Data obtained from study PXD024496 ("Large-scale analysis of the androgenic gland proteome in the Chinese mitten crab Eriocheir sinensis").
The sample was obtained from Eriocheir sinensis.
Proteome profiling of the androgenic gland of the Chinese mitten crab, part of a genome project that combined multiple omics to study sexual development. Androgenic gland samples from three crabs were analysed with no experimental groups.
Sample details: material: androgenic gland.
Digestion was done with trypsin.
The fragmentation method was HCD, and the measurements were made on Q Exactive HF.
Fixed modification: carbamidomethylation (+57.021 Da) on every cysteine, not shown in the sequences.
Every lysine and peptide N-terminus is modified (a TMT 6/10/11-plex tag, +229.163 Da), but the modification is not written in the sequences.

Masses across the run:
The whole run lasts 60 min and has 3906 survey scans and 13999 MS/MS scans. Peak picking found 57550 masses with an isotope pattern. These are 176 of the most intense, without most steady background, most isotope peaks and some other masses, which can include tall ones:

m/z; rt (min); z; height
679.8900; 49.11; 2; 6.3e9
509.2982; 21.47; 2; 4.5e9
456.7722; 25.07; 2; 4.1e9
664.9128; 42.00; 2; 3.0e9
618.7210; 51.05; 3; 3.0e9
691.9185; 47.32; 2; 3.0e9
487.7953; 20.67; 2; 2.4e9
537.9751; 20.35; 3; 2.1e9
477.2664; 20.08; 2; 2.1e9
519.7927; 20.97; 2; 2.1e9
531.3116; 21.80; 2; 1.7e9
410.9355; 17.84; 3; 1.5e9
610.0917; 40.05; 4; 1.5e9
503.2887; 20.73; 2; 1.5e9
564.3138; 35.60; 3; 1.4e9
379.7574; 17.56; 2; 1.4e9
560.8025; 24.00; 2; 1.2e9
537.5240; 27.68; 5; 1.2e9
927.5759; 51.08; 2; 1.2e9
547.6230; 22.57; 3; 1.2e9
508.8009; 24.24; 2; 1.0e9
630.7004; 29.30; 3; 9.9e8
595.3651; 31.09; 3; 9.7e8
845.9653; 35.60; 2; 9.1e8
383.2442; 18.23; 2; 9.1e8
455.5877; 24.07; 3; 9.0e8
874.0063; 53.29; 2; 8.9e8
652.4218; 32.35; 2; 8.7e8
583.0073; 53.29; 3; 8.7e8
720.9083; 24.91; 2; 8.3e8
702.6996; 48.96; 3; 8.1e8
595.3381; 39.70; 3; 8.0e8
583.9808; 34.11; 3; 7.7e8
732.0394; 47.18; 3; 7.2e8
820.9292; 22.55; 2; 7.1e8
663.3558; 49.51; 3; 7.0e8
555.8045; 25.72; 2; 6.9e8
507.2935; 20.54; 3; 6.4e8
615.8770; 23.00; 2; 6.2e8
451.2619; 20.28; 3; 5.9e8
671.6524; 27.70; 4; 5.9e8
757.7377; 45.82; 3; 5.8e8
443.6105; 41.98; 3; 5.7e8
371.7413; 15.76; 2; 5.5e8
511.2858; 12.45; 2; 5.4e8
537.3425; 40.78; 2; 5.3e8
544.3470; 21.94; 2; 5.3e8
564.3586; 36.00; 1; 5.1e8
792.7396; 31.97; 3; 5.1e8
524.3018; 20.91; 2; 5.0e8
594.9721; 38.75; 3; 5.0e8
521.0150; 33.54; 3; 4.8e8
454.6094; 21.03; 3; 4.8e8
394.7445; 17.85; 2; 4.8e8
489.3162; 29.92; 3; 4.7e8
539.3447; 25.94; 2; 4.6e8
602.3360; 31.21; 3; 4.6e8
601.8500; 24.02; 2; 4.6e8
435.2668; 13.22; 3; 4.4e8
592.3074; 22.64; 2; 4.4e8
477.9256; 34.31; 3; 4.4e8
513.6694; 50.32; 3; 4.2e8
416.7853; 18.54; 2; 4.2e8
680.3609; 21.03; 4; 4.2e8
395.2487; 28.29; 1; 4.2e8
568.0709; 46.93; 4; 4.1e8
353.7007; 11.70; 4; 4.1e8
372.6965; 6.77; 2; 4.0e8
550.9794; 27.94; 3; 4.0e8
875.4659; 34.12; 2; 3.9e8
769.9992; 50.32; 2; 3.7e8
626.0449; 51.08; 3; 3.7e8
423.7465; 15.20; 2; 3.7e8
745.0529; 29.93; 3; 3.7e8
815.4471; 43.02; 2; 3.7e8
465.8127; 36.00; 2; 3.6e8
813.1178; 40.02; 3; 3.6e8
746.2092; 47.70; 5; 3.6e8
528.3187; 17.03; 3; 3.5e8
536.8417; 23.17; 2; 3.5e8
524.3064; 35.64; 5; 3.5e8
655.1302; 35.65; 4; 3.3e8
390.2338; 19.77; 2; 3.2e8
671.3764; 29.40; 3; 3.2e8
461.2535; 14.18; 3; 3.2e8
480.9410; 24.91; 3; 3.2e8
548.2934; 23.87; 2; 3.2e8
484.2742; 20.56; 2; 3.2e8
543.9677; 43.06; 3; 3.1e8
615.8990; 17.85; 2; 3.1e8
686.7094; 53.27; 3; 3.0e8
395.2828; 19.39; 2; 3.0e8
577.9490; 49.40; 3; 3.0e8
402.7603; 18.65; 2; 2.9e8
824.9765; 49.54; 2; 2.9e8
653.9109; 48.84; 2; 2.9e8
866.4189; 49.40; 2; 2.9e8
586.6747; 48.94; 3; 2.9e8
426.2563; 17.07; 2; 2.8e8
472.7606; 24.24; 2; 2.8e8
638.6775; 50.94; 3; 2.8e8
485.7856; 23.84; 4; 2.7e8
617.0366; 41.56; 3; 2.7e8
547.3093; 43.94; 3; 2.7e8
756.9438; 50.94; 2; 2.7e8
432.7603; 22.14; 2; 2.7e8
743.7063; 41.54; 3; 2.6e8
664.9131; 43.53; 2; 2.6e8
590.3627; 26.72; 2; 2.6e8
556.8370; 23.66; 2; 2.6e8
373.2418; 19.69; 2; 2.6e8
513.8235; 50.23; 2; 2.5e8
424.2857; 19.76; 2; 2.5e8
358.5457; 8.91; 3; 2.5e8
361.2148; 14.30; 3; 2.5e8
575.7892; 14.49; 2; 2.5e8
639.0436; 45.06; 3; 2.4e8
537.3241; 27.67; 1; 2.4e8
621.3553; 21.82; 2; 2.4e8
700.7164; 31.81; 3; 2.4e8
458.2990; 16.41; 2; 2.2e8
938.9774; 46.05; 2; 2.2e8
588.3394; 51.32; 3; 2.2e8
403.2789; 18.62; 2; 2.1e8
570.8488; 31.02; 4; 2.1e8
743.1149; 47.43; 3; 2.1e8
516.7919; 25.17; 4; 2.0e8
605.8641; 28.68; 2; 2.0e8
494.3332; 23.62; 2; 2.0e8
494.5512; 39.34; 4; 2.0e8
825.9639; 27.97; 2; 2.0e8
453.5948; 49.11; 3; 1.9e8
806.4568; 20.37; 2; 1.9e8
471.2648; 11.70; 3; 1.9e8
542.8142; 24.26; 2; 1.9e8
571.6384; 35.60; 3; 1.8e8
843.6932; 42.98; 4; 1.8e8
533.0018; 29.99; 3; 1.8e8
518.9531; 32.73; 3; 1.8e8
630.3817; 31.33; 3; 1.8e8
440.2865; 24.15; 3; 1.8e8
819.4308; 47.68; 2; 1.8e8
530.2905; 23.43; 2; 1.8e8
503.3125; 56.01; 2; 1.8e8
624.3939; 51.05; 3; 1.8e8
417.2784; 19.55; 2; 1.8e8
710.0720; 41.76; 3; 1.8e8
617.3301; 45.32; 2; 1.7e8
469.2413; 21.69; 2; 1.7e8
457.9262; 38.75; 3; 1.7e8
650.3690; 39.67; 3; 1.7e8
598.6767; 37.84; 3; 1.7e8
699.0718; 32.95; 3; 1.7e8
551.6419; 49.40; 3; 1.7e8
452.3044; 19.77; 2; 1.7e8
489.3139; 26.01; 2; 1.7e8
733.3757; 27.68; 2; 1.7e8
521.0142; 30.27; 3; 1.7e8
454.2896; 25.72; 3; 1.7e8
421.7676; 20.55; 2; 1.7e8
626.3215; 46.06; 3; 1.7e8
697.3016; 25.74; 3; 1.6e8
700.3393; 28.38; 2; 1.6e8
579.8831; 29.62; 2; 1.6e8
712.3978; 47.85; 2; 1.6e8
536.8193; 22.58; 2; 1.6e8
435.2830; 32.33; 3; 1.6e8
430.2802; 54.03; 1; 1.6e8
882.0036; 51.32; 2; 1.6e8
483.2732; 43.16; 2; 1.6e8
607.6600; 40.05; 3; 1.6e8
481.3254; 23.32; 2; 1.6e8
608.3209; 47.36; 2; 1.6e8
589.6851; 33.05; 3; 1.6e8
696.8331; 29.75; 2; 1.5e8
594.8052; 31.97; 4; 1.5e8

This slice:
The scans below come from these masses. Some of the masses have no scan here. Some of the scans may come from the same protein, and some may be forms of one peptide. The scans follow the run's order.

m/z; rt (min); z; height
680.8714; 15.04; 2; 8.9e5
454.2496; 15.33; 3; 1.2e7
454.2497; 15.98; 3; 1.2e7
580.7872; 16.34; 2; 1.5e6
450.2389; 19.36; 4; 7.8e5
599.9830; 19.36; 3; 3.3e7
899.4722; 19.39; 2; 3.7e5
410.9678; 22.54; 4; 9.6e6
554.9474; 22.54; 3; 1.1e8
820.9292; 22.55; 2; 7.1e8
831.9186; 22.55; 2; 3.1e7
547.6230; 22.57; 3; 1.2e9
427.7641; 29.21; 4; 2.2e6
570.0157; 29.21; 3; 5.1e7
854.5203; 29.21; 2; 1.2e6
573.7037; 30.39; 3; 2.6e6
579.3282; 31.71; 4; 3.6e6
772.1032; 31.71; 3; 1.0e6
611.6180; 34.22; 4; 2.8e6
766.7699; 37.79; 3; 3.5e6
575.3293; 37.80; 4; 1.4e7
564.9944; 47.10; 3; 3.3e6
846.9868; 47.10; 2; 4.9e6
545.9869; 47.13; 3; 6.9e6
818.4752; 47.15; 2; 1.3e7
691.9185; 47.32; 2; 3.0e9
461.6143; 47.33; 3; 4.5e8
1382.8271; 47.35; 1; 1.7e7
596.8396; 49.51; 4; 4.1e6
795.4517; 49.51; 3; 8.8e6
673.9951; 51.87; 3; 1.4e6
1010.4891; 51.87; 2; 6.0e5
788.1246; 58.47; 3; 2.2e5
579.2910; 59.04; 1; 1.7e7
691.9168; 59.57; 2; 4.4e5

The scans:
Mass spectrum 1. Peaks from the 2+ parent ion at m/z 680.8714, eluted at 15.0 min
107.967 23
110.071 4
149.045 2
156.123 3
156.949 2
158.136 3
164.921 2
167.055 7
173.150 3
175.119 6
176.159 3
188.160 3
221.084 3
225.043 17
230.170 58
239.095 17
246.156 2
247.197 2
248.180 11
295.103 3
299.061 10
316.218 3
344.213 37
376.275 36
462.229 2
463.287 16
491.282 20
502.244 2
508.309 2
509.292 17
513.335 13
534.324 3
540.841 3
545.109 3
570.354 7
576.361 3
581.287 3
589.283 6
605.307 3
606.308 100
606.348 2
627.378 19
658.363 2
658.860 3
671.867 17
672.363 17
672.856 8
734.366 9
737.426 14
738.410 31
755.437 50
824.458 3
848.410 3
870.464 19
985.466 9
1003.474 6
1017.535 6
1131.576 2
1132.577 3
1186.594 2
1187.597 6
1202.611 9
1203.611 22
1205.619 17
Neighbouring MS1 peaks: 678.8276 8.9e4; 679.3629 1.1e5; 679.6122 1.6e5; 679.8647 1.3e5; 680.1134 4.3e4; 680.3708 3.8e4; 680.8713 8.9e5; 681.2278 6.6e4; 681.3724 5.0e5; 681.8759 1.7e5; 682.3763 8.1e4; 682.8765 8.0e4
Potential peptides:
  NFN(+0.98)QGGHK (0.99)
Peak identities: 376.28 [y1], 513.34 [y2], 570.35 [y3], 627.38 [y4], 755.44 [y5], 870.46 [y6], 1017.54 [y7], 344.21 [b1], 491.28 [b2], 606.31 [b3], 734.37 [b4], 848.41 [b6], 985.47 [b7], 738.41 [y5-17], 589.28 [b3-17], 316.22 [a1], 463.29 [a2], 671.87 [p-18^2], 672.36 [p-17^2], 110.07 [H immonium], 230.17 [intact tag]

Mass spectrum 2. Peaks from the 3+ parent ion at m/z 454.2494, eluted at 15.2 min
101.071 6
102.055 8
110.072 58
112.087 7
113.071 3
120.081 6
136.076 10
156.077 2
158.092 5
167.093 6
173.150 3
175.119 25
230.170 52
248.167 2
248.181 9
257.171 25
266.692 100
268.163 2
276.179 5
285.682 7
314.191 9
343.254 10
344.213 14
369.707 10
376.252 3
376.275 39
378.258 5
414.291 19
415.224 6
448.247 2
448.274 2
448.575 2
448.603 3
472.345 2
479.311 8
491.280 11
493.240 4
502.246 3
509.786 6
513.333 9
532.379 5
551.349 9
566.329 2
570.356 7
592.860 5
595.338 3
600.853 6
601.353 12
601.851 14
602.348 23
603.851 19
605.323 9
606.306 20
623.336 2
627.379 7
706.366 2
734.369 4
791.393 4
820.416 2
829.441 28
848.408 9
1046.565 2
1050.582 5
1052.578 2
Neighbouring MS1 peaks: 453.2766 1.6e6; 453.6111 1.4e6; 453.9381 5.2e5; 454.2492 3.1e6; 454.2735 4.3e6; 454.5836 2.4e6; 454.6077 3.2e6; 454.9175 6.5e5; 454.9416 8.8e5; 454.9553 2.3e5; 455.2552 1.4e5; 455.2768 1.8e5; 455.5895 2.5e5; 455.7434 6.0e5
The same neutral mass as scan 1, at another charge and at about the same time. Recurring here: scan 1's b2, b3, b4, b6, y1, y2, y3 and y4.
Potential peptides:
  NFN(+0.98)QGGHK (0.75)
  NFNQ(+0.98)GGHK (0.25)
Positional isomers that this scan does not fully resolve.
Peak identities (first sequence): 376.28 [y1], 513.33 [y2], 257.17 [y2^2], 570.36 [y3], 285.68 [y3^2], 627.38 [y4], 314.19 [y4^2], 344.21 [b1], 491.28 [b2], 606.31 [b3], 734.37 [b4], 791.39 [b5], 848.41 [b6], 493.24 [b7^2], 369.71 [y5-17^2], 820.42 [a6], 448.25 [p-18^3], 448.58 [p-17^3], 101.07 [Q immonium], 110.07 [H immonium], 120.08 [F immonium], 230.17 [intact tag]

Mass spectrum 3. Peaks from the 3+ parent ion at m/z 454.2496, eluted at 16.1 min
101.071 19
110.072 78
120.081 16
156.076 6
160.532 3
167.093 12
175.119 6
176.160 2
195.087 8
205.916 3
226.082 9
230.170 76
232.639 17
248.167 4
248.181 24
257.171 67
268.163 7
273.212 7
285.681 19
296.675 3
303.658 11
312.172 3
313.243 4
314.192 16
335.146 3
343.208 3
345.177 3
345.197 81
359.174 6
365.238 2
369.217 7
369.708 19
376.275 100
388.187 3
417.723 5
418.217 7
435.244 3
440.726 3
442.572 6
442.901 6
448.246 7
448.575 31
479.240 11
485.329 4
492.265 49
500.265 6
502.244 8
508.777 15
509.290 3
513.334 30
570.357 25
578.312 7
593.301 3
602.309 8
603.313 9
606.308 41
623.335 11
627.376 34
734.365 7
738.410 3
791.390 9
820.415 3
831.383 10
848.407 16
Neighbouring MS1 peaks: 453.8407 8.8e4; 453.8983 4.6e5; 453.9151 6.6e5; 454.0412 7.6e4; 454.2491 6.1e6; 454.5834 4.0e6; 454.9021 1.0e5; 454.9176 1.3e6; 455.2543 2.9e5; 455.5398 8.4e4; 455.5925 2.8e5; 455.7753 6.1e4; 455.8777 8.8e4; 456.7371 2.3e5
Same neutral mass as scan 1, in a different charge state. A modification may sit on another residue here, which would move the fragments between the two sites. Shared peaks include that scan's b3, b4, b6, y1, y2, y3 and y4.
Potential peptides:
  N(+0.98)FNQGGHK (0.99)
Peak identities: 376.28 [y1], 513.33 [y2], 257.17 [y2^2], 570.36 [y3], 285.68 [y3^2], 627.38 [y4], 314.19 [y4^2], 435.24 [y6^2], 508.78 [y7^2], 345.20 [b1], 492.27 [b2], 606.31 [b3], 734.37 [b4], 791.39 [b5], 848.41 [b6], 738.41 [y5-17], 369.71 [y5-17^2], 500.27 [y7-17^2], 831.38 [b6-17], 578.31 [a3], 820.42 [a6], 448.25 [p-18^3], 448.58 [p-17^3], 167.09 [int(GH-28)], 195.09 [int(GH)], 101.07 [Q immonium], 110.07 [H immonium], 120.08 [F immonium], 230.17 [intact tag]

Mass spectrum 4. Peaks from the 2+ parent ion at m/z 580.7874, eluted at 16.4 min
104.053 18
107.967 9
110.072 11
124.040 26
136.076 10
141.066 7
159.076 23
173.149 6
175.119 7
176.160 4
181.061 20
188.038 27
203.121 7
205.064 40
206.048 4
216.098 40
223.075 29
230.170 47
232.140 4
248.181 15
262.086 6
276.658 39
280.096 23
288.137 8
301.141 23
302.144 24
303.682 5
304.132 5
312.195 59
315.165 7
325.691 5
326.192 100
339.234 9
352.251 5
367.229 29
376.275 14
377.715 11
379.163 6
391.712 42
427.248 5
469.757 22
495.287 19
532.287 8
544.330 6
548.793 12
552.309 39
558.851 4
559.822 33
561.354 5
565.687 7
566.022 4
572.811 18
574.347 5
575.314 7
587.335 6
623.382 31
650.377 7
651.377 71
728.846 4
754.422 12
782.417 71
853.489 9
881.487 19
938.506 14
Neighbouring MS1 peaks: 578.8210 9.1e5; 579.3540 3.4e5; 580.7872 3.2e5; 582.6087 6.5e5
Potential peptides:
  HQGVMVGM(+15.99)G (0.90)
Peak identities: 223.08 [y2], 280.10 [y3], 379.16 [y4], 367.23 [b1], 495.29 [b2], 552.31 [b3], 651.38 [b4], 326.19 [b4^2], 782.42 [b5], 391.71 [b5^2], 881.49 [b6], 938.51 [b7], 469.76 [b7^2], 159.08 [y2-64], 205.06 [y2-18], 216.10 [y3-64], 262.09 [y3-18], 315.17 [y4-64], 339.23 [a1], 623.38 [a4], 754.42 [a5], 853.49 [a6], 548.79 [p-64^2], 288.14 [int(GVM)], 304.13 [int(VGM(+15.99))], 104.05 [M immonium], 110.07 [H immonium], 230.17 [intact tag]

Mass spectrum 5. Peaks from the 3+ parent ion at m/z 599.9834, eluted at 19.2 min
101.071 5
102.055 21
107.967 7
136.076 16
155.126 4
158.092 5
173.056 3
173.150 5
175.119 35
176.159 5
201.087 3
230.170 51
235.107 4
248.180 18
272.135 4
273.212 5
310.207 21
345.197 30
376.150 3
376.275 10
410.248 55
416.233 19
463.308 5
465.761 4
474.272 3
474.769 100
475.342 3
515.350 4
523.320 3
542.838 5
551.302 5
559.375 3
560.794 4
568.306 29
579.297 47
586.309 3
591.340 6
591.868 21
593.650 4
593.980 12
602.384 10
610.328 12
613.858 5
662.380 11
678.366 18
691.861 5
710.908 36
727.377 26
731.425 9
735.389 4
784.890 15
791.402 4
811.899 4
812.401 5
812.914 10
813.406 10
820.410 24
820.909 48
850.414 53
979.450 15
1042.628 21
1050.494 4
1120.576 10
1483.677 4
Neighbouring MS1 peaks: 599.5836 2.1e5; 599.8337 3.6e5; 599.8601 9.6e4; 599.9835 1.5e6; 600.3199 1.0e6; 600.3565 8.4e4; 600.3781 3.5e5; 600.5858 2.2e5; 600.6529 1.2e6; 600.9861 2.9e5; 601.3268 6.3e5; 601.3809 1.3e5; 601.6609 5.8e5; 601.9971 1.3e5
Potential peptides:
  DAYVGDEAQ(+0.98)SKR (0.99)
Peak identities: 175.12 [y1], 310.21 [y3^2], 410.25 [y5^2], 474.77 [y6^2], 1120.58 [y8], 560.79 [y8^2], 610.33 [y9^2], 691.86 [y10^2], 727.38 [y11^2], 345.20 [b1], 416.23 [b2], 579.30 [b3], 678.37 [b4], 735.39 [b5], 850.41 [b6], 979.45 [b7], 1050.49 [b8], 158.09 [y1-17], 515.35 [y2-17], 602.38 [y3-17], 731.43 [y4-17], 465.76 [y6-18^2], 551.30 [a3], 593.98 [p-18^3], 173.06 [int(GD)], 201.09 [int(EA)], 235.11 [int(AY)], 102.06 [E immonium], 136.08 [Y immonium], 230.17 [intact tag]

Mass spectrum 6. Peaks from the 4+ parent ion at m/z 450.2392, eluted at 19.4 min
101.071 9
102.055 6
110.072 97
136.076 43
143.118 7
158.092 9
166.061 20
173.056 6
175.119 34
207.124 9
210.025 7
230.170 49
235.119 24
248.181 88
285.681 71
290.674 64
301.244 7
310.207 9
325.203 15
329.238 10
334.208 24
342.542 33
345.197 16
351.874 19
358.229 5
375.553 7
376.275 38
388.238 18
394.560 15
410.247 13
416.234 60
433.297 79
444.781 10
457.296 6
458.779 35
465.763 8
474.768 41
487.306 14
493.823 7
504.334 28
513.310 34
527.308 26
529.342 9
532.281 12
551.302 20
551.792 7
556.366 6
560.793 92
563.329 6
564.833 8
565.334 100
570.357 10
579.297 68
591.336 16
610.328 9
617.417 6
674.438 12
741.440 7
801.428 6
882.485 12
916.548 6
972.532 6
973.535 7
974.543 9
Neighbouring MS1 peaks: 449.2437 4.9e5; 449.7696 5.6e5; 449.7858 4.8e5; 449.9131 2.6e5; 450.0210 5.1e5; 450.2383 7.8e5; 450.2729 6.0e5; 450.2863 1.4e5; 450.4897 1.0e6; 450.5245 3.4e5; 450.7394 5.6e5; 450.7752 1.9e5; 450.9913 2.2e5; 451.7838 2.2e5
The same neutral mass as scan 5, at another charge and at about the same time. Recurring here: that scan's b2, b3, y1, y3^2, y5^2, y6^2, y8^2 and y9^2.
Potential peptides:
  DAYVGDEAQ(+0.98)SKR (0.98)
Peak identities: 175.12 [y1], 310.21 [y3^2], 410.25 [y5^2], 474.77 [y6^2], 532.28 [y7^2], 560.79 [y8^2], 610.33 [y9^2], 345.20 [b1], 416.23 [b2], 579.30 [b3], 158.09 [y1-17], 465.76 [y6-18^2], 551.79 [y8-18^2], 388.24 [a2], 551.30 [a3], 102.06 [E immonium], 136.08 [Y immonium], 230.17 [intact tag]

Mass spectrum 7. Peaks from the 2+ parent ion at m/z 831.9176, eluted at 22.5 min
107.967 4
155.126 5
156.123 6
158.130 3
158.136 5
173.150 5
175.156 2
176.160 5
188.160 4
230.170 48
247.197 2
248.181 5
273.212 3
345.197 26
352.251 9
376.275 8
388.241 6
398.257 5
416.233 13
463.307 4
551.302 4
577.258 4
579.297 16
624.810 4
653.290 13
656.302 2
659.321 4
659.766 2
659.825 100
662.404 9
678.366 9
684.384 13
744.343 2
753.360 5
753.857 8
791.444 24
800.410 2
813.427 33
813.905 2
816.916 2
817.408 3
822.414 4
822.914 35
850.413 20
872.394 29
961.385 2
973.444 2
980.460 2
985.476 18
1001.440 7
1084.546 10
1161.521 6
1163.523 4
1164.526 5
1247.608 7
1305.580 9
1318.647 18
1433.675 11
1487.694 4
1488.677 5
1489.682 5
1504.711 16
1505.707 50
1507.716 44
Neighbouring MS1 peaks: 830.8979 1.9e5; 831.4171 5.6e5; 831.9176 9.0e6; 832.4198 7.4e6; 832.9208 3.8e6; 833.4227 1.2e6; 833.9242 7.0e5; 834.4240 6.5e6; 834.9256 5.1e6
Compared with scan 6, this peptide measures about 135.11 Da lighter. Shared peaks include scan 6's b1, b2 and b3.
Potential peptides:
  DAYVGDEAQSK with a sodium ion in place of a proton (+21.982 Da); the site is not settled (0.90)
Peak identities: 376.28 [y1], 463.31 [y2], 662.40 [y4], 791.44 [y5], 985.48 [y7], 1084.55 [y8], 1247.61 [y9], 1318.65 [y10], 659.83 [y10^2], 345.20 [b1], 416.23 [b2], 579.30 [b3], 678.37 [b4], 872.39 [b6], 1001.44 [b7], 388.24 [a2], 551.30 [a3], 973.44 [a7], 822.91 [p-18^2], 230.17 [intact tag]

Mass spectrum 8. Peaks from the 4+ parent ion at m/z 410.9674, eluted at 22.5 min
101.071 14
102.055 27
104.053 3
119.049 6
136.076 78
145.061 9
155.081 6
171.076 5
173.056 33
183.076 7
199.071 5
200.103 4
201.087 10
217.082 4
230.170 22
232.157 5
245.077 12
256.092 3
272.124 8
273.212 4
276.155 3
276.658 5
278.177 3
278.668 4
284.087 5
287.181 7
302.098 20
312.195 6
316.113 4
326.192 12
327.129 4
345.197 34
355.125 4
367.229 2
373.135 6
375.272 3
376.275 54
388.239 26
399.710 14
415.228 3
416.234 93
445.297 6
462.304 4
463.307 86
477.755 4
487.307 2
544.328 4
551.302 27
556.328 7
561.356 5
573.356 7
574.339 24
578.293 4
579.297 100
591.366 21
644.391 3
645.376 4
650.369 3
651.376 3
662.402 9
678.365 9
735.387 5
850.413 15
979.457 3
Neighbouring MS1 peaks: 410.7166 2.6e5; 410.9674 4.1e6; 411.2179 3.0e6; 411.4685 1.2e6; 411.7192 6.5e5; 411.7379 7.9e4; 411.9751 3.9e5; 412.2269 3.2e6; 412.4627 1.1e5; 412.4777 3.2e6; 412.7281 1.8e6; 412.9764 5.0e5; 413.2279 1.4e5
Relative to scan 7, this peptide measures about 21.98 Da lighter. Recurring here: scan 7's b1, b2, b3, b4, y1, y2 and y4. Moved by the same mass: scan 7's b6 to 850.41, b7 to 979.46.
Potential peptides:
  DAYVGDEAQSK (0.99)
Peak identities: 376.28 [y1], 463.31 [y2], 232.16 [y2^2], 591.37 [y3], 662.40 [y4], 345.20 [b1], 416.23 [b2], 579.30 [b3], 678.37 [b4], 735.39 [b5], 850.41 [b6], 979.46 [b7], 445.30 [y2-18], 573.36 [y3-18], 574.34 [y3-17], 287.18 [y3-18^2], 644.39 [y4-18], 645.38 [y4-17], 388.24 [a2], 551.30 [a3], 650.37 [a4], 145.06 [int(GD-28)], 173.06 [int(GD)], 183.08 [int(EA-18)], 200.10 [int(AQ)], 201.09 [int(EA)], 217.08 [int(DE-28)], 245.08 [int(DE)], 272.12 [int(VGD)], 284.09 [int(GDE-18)], 302.10 [int(GDE)], 316.11 [int(DEA)], 373.14 [int(GDEA)], 101.07 [Q immonium], 102.06 [E immonium], 136.08 [Y immonium], 230.17 [intact tag]

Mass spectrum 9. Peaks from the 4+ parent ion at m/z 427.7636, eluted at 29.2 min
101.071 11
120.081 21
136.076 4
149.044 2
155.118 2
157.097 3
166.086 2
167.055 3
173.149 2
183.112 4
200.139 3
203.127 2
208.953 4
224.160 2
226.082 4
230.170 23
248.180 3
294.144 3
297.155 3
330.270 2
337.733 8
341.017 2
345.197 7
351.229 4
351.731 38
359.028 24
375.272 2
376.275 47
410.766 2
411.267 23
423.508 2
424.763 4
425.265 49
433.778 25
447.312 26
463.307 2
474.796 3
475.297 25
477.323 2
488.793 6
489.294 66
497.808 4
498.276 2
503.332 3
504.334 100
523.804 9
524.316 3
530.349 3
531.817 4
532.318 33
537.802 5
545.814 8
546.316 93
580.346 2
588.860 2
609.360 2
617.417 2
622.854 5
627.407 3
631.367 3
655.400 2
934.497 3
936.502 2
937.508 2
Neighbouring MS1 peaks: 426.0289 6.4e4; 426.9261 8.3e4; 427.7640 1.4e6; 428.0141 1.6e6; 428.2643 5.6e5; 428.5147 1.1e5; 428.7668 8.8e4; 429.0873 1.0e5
Potential peptides:
  DKFQNIGAK (0.99)
Peak identities: 376.28 [y1], 447.31 [y2], 224.16 [y2^2], 504.33 [y3], 617.42 [y4], 345.20 [b1], 351.73 [b2^2], 425.27 [b3^2], 489.29 [b4^2], 546.32 [b5^2], 631.37 [b7^2], 537.80 [b5-17^2], 622.85 [b7-17^2], 423.51 [p-17^4], 101.07 [Q immonium], 120.08 [F immonium], 230.17 [intact tag]

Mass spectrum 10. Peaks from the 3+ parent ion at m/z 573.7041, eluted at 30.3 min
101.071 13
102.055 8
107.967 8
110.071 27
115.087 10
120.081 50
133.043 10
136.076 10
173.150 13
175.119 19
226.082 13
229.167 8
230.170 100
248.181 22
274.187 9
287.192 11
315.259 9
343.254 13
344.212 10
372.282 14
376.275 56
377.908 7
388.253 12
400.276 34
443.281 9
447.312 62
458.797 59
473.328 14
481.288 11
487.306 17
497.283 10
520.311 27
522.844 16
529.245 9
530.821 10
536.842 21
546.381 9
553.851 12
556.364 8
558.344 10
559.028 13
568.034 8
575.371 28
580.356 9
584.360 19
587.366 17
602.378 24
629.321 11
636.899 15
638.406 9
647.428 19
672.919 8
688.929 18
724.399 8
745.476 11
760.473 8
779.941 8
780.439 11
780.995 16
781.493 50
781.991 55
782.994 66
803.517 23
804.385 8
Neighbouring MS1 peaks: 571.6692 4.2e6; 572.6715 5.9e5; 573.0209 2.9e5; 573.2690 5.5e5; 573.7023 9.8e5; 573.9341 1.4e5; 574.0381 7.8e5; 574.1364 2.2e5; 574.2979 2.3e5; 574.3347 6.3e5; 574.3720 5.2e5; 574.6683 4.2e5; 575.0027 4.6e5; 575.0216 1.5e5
Potential peptides:
  ITKDGVTVAK (0.99)
Peak identities: 376.28 [y1], 447.31 [y2], 546.38 [y3], 647.43 [y4], 803.52 [y6], 638.41 [y8^2], 688.93 [y9^2], 343.25 [b1], 458.80 [b4^2], 487.31 [b5^2], 536.84 [b6^2], 587.37 [b7^2], 636.90 [b8^2], 315.26 [a1], 568.03 [p-17^3], 230.17 [intact tag]

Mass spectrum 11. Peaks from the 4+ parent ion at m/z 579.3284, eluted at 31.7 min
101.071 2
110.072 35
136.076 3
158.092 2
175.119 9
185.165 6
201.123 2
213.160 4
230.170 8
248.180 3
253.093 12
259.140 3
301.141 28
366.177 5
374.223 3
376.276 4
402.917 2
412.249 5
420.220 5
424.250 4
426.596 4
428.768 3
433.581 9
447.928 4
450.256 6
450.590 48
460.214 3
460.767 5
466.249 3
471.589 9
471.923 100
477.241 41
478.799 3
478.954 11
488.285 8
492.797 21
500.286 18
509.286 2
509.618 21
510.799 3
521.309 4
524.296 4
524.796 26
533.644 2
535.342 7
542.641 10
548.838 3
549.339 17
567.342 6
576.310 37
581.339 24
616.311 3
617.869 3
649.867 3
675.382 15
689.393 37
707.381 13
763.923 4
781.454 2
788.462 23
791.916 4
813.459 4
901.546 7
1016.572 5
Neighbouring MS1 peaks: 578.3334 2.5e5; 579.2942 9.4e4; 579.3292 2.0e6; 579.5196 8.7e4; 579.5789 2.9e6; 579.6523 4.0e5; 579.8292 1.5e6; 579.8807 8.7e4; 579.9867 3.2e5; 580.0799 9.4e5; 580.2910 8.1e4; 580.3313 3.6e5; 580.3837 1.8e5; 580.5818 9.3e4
Potential peptides:
  M(+15.99)DKAQIHDIVLVGGSTR (0.99)
Peak identities: 175.12 [y1], 420.22 [y4], 477.24 [y5], 576.31 [y6], 689.39 [y7], 788.46 [y8], 901.55 [y9], 1016.57 [y10], 460.77 [b4^2], 524.80 [b5^2], 581.34 [b6^2], 649.87 [b7^2], 433.58 [b7^3], 707.38 [b8^2], 471.92 [b8^3], 763.92 [b9^2], 509.62 [b9^3], 813.46 [b10^2], 542.64 [b10^3], 158.09 [y1-17], 259.14 [y2-17], 460.21 [y5-17], 185.17 [int(IV-28)], 213.16 [int(IV)], 253.09 [int(HD)], 366.18 [int(IHD)], 101.07 [Q immonium], 110.07 [H immonium], 230.17 [intact tag]

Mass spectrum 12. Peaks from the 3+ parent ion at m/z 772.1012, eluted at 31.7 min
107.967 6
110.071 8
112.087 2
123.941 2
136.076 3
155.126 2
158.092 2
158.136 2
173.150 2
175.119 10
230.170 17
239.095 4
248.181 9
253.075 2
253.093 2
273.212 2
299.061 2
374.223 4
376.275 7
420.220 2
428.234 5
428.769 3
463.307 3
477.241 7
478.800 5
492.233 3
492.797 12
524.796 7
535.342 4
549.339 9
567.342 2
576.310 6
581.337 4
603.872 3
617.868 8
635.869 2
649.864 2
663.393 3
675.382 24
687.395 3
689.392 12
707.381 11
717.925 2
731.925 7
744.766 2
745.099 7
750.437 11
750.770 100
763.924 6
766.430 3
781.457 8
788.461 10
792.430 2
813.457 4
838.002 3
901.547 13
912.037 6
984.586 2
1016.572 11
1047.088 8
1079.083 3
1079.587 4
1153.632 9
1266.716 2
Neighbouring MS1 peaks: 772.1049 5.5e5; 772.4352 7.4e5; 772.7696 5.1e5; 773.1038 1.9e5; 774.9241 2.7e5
Same neutral mass as scan 11, in a different charge state and at about the same time. The peaks in common include scan 11's y1, y4, y5, y6, y7, y8, y9 and y10.
Potential peptides:
  M(+15.99)DKAQIHDIVLVGGSTR (0.99)
Peak identities: 175.12 [y1], 420.22 [y4], 477.24 [y5], 576.31 [y6], 689.39 [y7], 788.46 [y8], 901.55 [y9], 1016.57 [y10], 1153.63 [y11], 1266.72 [y12], 912.04 [y15^2], 492.23 [b2], 524.80 [b5^2], 581.34 [b6^2], 649.86 [b7^2], 707.38 [b8^2], 763.92 [b9^2], 813.46 [b10^2], 158.09 [y1-17], 428.23 [b2-64], 984.59 [b5-64], 750.77 [p-64^3], 766.43 [p-17^3], 110.07 [H immonium], 112.09 [R-17 immonium], 230.17 [intact tag]

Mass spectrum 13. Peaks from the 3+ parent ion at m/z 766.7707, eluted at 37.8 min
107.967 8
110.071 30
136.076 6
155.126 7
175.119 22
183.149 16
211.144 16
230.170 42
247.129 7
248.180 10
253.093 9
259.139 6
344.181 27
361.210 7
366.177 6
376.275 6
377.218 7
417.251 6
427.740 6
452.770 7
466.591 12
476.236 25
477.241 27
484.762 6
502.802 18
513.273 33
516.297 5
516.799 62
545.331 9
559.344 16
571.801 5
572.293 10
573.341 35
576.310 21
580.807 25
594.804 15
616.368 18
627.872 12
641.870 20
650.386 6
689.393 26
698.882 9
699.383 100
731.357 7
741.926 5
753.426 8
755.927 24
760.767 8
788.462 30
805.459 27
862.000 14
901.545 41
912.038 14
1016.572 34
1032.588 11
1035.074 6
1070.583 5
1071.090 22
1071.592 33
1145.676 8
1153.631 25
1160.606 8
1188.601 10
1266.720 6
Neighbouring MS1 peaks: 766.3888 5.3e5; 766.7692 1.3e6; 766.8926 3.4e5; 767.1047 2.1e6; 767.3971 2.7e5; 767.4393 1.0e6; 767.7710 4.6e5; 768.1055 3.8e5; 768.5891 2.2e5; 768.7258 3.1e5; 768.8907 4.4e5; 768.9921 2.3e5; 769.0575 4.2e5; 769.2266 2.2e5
Compared with scan 12, the neutral mass is about 15.99 Da lighter. Shared peaks include scan 12's y6, y7, y8, y9, y10, y11, y12 and y15^2. Moved by the same mass, divided by the ion's charge: scan 12's b2 to 476.24, b5^2 to 516.80, b6^2 to 573.34, b7^2 to 641.87, b8^2 to 699.38.
Potential peptides:
  MDKAQIHDIVLVGGSTR (0.99)
Peak identities: 175.12 [y1], 477.24 [y5], 576.31 [y6], 689.39 [y7], 788.46 [y8], 901.55 [y9], 1016.57 [y10], 1153.63 [y11], 1266.72 [y12], 912.04 [y15^2], 361.21 [b1], 476.24 [b2], 417.25 [b3^2], 452.77 [b4^2], 1032.59 [b5], 516.80 [b5^2], 1145.68 [b6], 573.34 [b6^2], 641.87 [b7^2], 699.38 [b8^2], 755.93 [b9^2], 805.46 [b10^2], 862.00 [b11^2], 259.14 [y2-17], 760.77 [p-18^3], 253.09 [int(HD)], 366.18 [int(IHD)], 110.07 [H immonium], 230.17 [intact tag]

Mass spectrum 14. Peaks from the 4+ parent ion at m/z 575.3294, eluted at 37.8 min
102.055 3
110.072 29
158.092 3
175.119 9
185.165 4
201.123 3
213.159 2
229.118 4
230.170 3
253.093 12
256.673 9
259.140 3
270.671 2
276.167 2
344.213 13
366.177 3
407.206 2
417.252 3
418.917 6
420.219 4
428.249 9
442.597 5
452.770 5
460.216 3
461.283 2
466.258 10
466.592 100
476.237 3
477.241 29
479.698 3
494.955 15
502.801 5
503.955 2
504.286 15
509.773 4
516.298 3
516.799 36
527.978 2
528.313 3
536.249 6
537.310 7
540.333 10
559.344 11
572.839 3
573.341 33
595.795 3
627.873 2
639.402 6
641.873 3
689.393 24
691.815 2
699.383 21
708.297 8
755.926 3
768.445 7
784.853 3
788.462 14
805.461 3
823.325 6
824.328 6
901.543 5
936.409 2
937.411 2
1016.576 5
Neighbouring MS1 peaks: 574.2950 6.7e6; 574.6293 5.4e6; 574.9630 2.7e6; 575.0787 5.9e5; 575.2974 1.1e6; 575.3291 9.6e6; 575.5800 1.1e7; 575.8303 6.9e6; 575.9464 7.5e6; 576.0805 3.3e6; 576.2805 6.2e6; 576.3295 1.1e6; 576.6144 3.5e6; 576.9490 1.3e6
Same neutral mass as scan 13, at another charge and at about the same time. Shared peaks include scan 13's b9^2, b10^2, y1, y5, y7, y8, y9 and y10.
Potential peptides:
  MDKAQIHDIVLVGGSTR (0.99)
Peak identities: 175.12 [y1], 276.17 [y2], 420.22 [y4], 477.24 [y5], 689.39 [y7], 788.46 [y8], 901.54 [y9], 1016.58 [y10], 476.24 [b2], 417.25 [b3^2], 452.77 [b4^2], 516.80 [b5^2], 573.34 [b6^2], 641.87 [b7^2], 428.25 [b7^3], 699.38 [b8^2], 466.59 [b8^3], 755.93 [b9^2], 504.29 [b9^3], 805.46 [b10^2], 537.31 [b10^3], 158.09 [y1-17], 259.14 [y2-17], 460.22 [y5-17], 185.17 [int(IV-28)], 201.12 [int(DI-28)], 213.16 [int(IV)], 229.12 [int(DI)], 253.09 [int(HD)], 366.18 [int(IHD)], 110.07 [H immonium], 230.17 [intact tag]

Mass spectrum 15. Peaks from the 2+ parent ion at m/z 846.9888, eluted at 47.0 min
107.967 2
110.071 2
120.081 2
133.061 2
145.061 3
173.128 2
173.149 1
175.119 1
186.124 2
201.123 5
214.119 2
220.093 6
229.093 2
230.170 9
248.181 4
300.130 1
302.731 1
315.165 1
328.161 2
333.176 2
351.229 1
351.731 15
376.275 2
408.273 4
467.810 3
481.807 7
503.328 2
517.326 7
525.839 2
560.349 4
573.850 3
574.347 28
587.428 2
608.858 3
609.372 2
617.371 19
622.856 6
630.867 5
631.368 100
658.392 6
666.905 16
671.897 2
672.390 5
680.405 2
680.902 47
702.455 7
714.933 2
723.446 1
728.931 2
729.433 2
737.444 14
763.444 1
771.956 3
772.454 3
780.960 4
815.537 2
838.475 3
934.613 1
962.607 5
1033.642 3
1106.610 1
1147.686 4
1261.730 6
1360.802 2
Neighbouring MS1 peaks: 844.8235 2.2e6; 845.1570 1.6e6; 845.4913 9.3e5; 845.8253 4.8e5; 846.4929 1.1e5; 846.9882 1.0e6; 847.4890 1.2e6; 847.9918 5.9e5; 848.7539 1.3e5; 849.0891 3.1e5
Potential peptides:
  KDLFANNVLSGG (0.99)
Peak identities: 133.06 [y2], 220.09 [y3], 333.18 [y4], 587.43 [b1], 702.46 [b2], 815.54 [b3], 962.61 [b4], 1033.64 [b5], 1147.69 [b6], 574.35 [b6^2], 1261.73 [b7], 631.37 [b7^2], 1360.80 [b8], 680.90 [b8^2], 737.44 [b9^2], 780.96 [b10^2], 315.17 [y4-18], 622.86 [b7-17^2], 671.90 [b8-18^2], 672.39 [b8-17^2], 728.93 [b9-17^2], 771.96 [b10-18^2], 772.45 [b10-17^2], 934.61 [a4], 838.48 [p-17^2], 145.06 [int(SG)], 173.13 [int(LS-28)], 186.12 [int(NV-28)], 201.12 [int(LS)], 214.12 [int(NV)], 229.09 [int(NN)], 300.13 [int(ANN)], 328.16 [int(NNV)], 120.08 [F immonium], 230.17 [intact tag], 729.43 [b9-17^2 13C]

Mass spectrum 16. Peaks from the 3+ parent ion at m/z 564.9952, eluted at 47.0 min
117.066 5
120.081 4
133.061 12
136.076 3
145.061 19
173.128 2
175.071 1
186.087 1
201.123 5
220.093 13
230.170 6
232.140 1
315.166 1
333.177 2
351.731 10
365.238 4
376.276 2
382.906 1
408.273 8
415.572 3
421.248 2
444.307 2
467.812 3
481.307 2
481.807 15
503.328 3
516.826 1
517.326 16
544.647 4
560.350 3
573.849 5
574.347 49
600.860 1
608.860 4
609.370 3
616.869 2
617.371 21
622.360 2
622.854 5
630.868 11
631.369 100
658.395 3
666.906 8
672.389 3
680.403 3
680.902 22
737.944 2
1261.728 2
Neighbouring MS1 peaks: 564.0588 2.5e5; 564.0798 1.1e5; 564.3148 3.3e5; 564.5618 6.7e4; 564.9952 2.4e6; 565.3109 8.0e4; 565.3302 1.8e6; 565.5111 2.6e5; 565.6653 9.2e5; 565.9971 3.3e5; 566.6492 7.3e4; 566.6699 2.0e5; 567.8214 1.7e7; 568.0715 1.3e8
The same neutral mass as scan 15, in a different charge state and at about the same time. The peaks in common include that scan's b6^2, b7, b7^2, b8^2, y2, y3 and y4.
Potential peptides:
  KDLFANNVLSGG (0.99)
Peak identities: 133.06 [y2], 220.09 [y3], 333.18 [y4], 351.73 [b2^2], 408.27 [b3^2], 481.81 [b4^2], 517.33 [b5^2], 574.35 [b6^2], 1261.73 [b7], 631.37 [b7^2], 680.90 [b8^2], 315.17 [y4-18], 622.36 [b7-18^2], 622.85 [b7-17^2], 672.39 [b8-17^2], 117.07 [int(SG-28)], 145.06 [int(SG)], 173.13 [int(LS-28)], 186.09 [int(AN)], 201.12 [int(LS)], 120.08 [F immonium], 230.17 [intact tag]

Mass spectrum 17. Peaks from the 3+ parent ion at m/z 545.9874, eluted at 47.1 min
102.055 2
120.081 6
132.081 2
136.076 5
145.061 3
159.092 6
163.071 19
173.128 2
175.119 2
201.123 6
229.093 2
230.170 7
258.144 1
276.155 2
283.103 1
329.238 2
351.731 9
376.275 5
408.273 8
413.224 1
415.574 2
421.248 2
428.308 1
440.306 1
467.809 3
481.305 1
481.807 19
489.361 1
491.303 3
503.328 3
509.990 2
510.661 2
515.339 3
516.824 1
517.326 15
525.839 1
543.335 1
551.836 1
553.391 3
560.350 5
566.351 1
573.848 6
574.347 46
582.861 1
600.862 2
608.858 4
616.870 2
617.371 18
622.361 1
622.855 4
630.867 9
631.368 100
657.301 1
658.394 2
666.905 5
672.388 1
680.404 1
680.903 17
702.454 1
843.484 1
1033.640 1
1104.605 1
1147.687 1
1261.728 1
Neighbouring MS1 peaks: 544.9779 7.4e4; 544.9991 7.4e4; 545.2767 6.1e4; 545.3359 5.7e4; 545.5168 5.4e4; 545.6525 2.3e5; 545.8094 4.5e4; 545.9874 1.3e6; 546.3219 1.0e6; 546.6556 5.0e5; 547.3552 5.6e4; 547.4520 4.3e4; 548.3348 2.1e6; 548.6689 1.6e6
Against scan 15, this peptide measures about 57.02 Da lighter. The two peak together, so the shorter may have broken off the longer in the ion source. Recurring here: that scan's b2, b5, b6, b6^2, b7, b7^2 and b8^2. Shifted by that mass: scan 15's y3 to 163.07 (y2 here), y4 to 276.16 (y3 here).
Potential peptides:
  KDLFANNVLSG (0.99)
Peak identities: 163.07 [y2], 276.16 [y3], 702.45 [b2], 351.73 [b2^2], 408.27 [b3^2], 481.81 [b4^2], 1033.64 [b5], 517.33 [b5^2], 1147.69 [b6], 574.35 [b6^2], 1261.73 [b7], 631.37 [b7^2], 680.90 [b8^2], 145.06 [y2-18], 258.14 [y3-18], 622.36 [b7-18^2], 622.86 [b7-17^2], 672.39 [b8-17^2], 173.13 [int(LS-28)], 201.12 [int(LS)], 229.09 [int(NN)], 120.08 [F immonium], 230.17 [intact tag]

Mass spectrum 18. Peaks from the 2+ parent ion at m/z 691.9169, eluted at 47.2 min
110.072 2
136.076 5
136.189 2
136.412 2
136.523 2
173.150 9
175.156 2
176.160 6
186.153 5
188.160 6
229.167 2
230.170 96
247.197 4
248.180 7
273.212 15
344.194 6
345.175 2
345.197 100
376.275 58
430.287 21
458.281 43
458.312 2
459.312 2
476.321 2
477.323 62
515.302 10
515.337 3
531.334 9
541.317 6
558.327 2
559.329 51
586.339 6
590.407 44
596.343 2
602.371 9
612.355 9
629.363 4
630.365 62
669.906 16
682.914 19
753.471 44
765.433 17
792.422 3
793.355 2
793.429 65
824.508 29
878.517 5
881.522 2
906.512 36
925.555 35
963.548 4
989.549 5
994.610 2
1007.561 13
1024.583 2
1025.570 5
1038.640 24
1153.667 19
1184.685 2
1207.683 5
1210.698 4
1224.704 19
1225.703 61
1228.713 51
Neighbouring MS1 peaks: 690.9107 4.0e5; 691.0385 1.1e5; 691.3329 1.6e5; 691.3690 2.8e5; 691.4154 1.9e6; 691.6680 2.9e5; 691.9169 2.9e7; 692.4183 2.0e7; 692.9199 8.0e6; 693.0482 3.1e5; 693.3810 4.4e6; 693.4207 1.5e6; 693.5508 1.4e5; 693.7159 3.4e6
Potential peptides:
  DLTAYLTK (0.98)
Peak identities: 376.28 [y1], 477.32 [y2], 590.41 [y3], 753.47 [y4], 824.51 [y5], 925.56 [y6], 1038.64 [y7], 345.20 [b1], 458.28 [b2], 559.33 [b3], 630.37 [b4], 793.43 [b5], 906.51 [b6], 1007.56 [b7], 459.31 [y2-18], 541.32 [b3-18], 612.36 [b4-18], 989.55 [b7-18], 430.29 [a2], 531.33 [a3], 602.37 [a4], 765.43 [a5], 878.52 [a6], 682.91 [p-18^2], 136.08 [Y immonium], 230.17 [intact tag]

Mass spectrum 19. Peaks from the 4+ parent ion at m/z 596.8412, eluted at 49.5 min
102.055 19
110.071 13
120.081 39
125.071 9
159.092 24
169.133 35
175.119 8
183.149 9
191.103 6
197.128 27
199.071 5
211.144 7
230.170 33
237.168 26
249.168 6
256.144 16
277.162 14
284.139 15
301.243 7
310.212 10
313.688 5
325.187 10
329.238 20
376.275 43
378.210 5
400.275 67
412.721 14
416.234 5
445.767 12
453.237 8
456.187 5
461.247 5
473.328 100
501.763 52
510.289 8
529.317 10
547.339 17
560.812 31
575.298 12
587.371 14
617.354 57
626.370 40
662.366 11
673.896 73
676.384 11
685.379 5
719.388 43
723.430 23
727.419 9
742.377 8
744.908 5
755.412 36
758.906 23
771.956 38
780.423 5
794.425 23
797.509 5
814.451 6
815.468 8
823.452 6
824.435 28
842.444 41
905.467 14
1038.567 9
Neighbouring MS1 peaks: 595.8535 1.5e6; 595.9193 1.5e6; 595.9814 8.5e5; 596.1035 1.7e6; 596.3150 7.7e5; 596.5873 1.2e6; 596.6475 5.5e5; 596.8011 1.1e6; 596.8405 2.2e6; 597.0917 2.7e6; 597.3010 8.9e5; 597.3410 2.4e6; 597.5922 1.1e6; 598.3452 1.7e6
Potential peptides:
  VAPEESPVLLTEAPLNPK plus a sodium ion in place of a proton (+21.982 Da), site not determined (0.90)
Peak identities: 376.28 [y1], 473.33 [y2], 237.17 [y2^2], 587.37 [y3], 797.51 [y5], 510.29 [y7^2], 560.81 [y8^2], 617.35 [y9^2], 673.90 [y10^2], 723.43 [y11^2], 771.96 [y12^2], 815.47 [y13^2], 329.24 [b1], 400.28 [b2], 626.37 [b4], 755.41 [b5], 842.44 [b6], 1038.57 [b8], 824.44 [b6-18], 301.24 [a1], 727.42 [a5], 814.45 [a6], 169.13 [int(PV-28)], 183.15 [int(PL-28)], 197.13 [int(PV)], 211.14 [int(PL)], 310.21 [int(PVL)], 325.19 [int(PLN)], 102.06 [E immonium], 230.17 [intact tag]

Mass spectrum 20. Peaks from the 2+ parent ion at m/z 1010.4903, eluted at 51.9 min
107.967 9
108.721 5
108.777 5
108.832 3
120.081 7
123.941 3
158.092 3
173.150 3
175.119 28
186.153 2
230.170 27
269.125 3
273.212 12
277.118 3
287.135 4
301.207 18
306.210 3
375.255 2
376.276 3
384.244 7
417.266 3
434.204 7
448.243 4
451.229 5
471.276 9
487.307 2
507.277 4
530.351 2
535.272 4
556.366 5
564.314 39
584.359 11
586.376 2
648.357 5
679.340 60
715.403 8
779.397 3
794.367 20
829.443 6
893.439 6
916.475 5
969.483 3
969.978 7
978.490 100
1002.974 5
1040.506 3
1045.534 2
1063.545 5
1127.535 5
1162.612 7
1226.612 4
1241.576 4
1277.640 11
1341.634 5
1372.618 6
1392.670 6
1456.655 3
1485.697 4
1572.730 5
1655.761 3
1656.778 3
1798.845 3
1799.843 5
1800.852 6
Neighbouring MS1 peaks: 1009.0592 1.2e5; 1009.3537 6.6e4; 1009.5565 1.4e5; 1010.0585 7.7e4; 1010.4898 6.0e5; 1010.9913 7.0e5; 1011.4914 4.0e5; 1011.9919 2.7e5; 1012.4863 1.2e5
Potential peptides:
  AM(+15.99)SIMNSFVN(+0.98)DIFER (0.99)
Peak identities: 175.12 [y1], 451.23 [y3], 564.31 [y4], 679.34 [y5], 794.37 [y6], 1040.51 [y8], 1241.58 [y10], 1372.62 [y11], 1485.70 [y12], 1572.73 [y13], 301.21 [b1], 448.24 [b2], 535.27 [b3], 648.36 [b4], 779.40 [b5], 893.44 [b6], 1127.54 [b8], 1226.61 [b9], 1341.63 [b10], 1456.66 [b11], 158.09 [y1-17], 287.14 [y2-17], 434.20 [y3-17], 1655.76 [y14-64], 384.24 [b2-64], 471.28 [b3-64], 584.36 [b4-64], 715.40 [b5-64], 829.44 [b6-64], 916.48 [b7-64], 1063.55 [b8-64], 1162.61 [b9-64], 1277.64 [b10-64], 1392.67 [b11-64], 273.21 [a1], 507.28 [a3], 978.49 [p-64^2], 277.12 [int(FE)], 120.08 [F immonium], 230.17 [intact tag], 1656.78 [y14-64 13C]

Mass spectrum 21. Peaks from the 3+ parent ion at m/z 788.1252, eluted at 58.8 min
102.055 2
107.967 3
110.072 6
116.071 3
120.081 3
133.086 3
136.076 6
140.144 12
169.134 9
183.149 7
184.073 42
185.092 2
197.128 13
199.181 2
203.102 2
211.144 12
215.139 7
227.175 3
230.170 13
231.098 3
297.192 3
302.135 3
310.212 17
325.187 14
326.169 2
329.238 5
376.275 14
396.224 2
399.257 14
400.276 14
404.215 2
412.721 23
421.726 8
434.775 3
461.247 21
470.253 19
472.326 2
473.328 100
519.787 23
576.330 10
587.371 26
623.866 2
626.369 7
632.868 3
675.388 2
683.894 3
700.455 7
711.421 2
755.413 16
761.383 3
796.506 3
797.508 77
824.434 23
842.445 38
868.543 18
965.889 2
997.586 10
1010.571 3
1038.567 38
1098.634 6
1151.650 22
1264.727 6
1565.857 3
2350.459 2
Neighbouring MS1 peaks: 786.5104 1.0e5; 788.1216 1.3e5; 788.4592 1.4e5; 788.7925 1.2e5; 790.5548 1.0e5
Relative to scan 19, this peptide measures about 21.98 Da lighter. Recurring here: scan 19's b4, b5, b6, b8, y1, y2, y3 and y5.
Potential peptides:
  VAPEESPVLLTEAPLNPK (0.99)
Peak identities: 376.28 [y1], 473.33 [y2], 587.37 [y3], 700.46 [y4], 797.51 [y5], 399.26 [y5^2], 868.54 [y6], 434.78 [y6^2], 997.59 [y7], 1098.63 [y8], 329.24 [b1], 400.28 [b2], 626.37 [b4], 755.41 [b5], 842.45 [b6], 1038.57 [b8], 1151.65 [b9], 1264.73 [b10], 1565.86 [b13], 824.43 [b6-18], 1010.57 [a8], 169.13 [int(PV-28)], 183.15 [int(PL-28)], 185.09 [int(SP)], 197.13 [int(PV)], 199.18 [int(LL-28)], 203.10 [int(TE-28)], 211.14 [int(PL)], 215.14 [int(LT)], 227.18 [int(LL)], 231.10 [int(TE)], 302.14 [int(TEA)], 310.21 [int(PVL)], 325.19 [int(PLN)], 396.22 [int(APLN)], 102.06 [E immonium], 230.17 [intact tag]

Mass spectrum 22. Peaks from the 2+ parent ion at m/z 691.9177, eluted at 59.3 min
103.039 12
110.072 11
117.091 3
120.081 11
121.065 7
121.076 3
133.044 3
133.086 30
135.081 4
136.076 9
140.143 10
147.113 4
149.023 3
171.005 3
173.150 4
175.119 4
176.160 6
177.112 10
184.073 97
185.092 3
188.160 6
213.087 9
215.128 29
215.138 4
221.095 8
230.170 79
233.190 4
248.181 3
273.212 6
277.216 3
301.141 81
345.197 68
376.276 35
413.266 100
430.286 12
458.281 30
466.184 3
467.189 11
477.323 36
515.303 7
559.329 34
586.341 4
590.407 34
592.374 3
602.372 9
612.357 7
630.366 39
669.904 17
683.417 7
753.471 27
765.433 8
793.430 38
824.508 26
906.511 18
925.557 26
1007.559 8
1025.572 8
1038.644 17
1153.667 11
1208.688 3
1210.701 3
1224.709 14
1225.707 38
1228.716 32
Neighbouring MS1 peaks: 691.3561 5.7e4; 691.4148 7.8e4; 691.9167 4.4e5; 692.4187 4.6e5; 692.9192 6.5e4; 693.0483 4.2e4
The same precursor as scan 18, but 12 min later. Shared peaks include scan 18's b7, y1, y2, y3, y4, y5, y6 and y7.
Potential peptides:
  DLTAYLTK (0.98)
Peak identities: 376.28 [y1], 477.32 [y2], 590.41 [y3], 753.47 [y4], 824.51 [y5], 925.56 [y6], 1038.64 [y7], 345.20 [b1], 458.28 [b2], 559.33 [b3], 630.37 [b4], 793.43 [b5], 906.51 [b6], 1007.56 [b7], 612.36 [b4-18], 430.29 [a2], 602.37 [a4], 765.43 [a5], 136.08 [Y immonium], 230.17 [intact tag]

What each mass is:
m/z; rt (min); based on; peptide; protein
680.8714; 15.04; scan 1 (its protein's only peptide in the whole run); NFN(+0.98)QGGHK; Voltage-dependent anion-selective channel (D9IG67) (rests on one peptide)
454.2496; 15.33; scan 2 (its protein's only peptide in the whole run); NFN(+0.98)QGGHK (site uncertain); Voltage-dependent anion-selective channel (D9IG67) (rests on one peptide)
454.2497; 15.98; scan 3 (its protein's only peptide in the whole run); N(+0.98)FNQGGHK; Voltage-dependent anion-selective channel (D9IG67) (rests on one peptide)
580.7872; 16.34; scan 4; HQGVMVGM(+15.99)G; ActSK1
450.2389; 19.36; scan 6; DAYVGDEAQ(+0.98)SKR; ActSK1
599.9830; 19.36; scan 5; DAYVGDEAQ(+0.98)SKR; ActSK1
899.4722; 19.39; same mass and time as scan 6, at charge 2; DAYVGDEAQ(+0.98)SKR; ActSK1
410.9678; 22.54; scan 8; DAYVGDEAQSK; ActSK1
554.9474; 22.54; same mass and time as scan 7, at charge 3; DAYVGDEAQSK with a sodium ion in place of a proton (+21.982 Da) (unlocalised); ActSK1
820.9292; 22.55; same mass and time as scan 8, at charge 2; DAYVGDEAQSK; ActSK1
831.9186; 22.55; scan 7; DAYVGDEAQSK + a sodium ion in place of a proton (+21.982 Da) (site open); ActSK1
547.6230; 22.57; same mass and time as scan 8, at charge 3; DAYVGDEAQSK; ActSK1
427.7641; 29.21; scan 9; DKFQNIGAK; HSP60
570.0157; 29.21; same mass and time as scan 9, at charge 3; DKFQNIGAK; HSP60
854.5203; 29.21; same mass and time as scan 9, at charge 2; DKFQNIGAK; HSP60
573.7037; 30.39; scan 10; ITKDGVTVAK; HSP60
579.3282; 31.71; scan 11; M(+15.99)DKAQIHDIVLVGGSTR; HSP70
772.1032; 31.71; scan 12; M(+15.99)DKAQIHDIVLVGGSTR; HSP70
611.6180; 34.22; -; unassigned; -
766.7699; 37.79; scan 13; MDKAQIHDIVLVGGSTR; HSP70
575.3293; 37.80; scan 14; MDKAQIHDIVLVGGSTR; HSP70
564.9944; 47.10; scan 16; KDLFANNVLSGG; ActSK1
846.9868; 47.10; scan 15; KDLFANNVLSGG; ActSK1
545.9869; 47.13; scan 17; KDLFANNVLSG; ActSK1
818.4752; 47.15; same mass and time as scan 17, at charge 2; KDLFANNVLSG; ActSK1
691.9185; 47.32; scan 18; DLTAYLTK; ActSK1
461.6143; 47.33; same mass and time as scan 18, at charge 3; DLTAYLTK; ActSK1
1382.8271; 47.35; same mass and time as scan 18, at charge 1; DLTAYLTK; ActSK1
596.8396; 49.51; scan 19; VAPEESPVLLTEAPLNPK plus a sodium ion in place of a proton (+21.982 Da), site not determined; ActSK1
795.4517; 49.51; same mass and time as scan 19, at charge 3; VAPEESPVLLTEAPLNPK with a sodium ion in place of a proton (+21.982 Da); the site is not settled; ActSK1
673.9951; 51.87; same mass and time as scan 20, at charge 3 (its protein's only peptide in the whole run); AM(+15.99)SIMNSFVN(+0.98)DIFER; Histone H2B (A0A0N7G737) (rests on one peptide)
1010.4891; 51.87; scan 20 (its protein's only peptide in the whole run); AM(+15.99)SIMNSFVN(+0.98)DIFER; Histone H2B (A0A0N7G737) (rests on one peptide)
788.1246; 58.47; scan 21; VAPEESPVLLTEAPLNPK; ActSK1
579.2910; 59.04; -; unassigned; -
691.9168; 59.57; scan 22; DLTAYLTK; ActSK1

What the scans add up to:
- Scans 4, 5, 6, 7, 8, 15, 16, 17, 18, 19, 21 and 22: 7 peptides of Skeletal muscle actin 1 (ActSK1, A0A0B5J9E4, Eriocheir sinensis). These scans cover residues 41-49, 52-63, 97-114, 185-192 and 292-303 of its 376 residues.
- Scans 9 and 10: 2 peptides of Heat shock protein 60 (HSP60, A0A0H4ADE0, Eriocheir sinensis). These scans cover residues 72-81 and 87-95 of its 577 residues.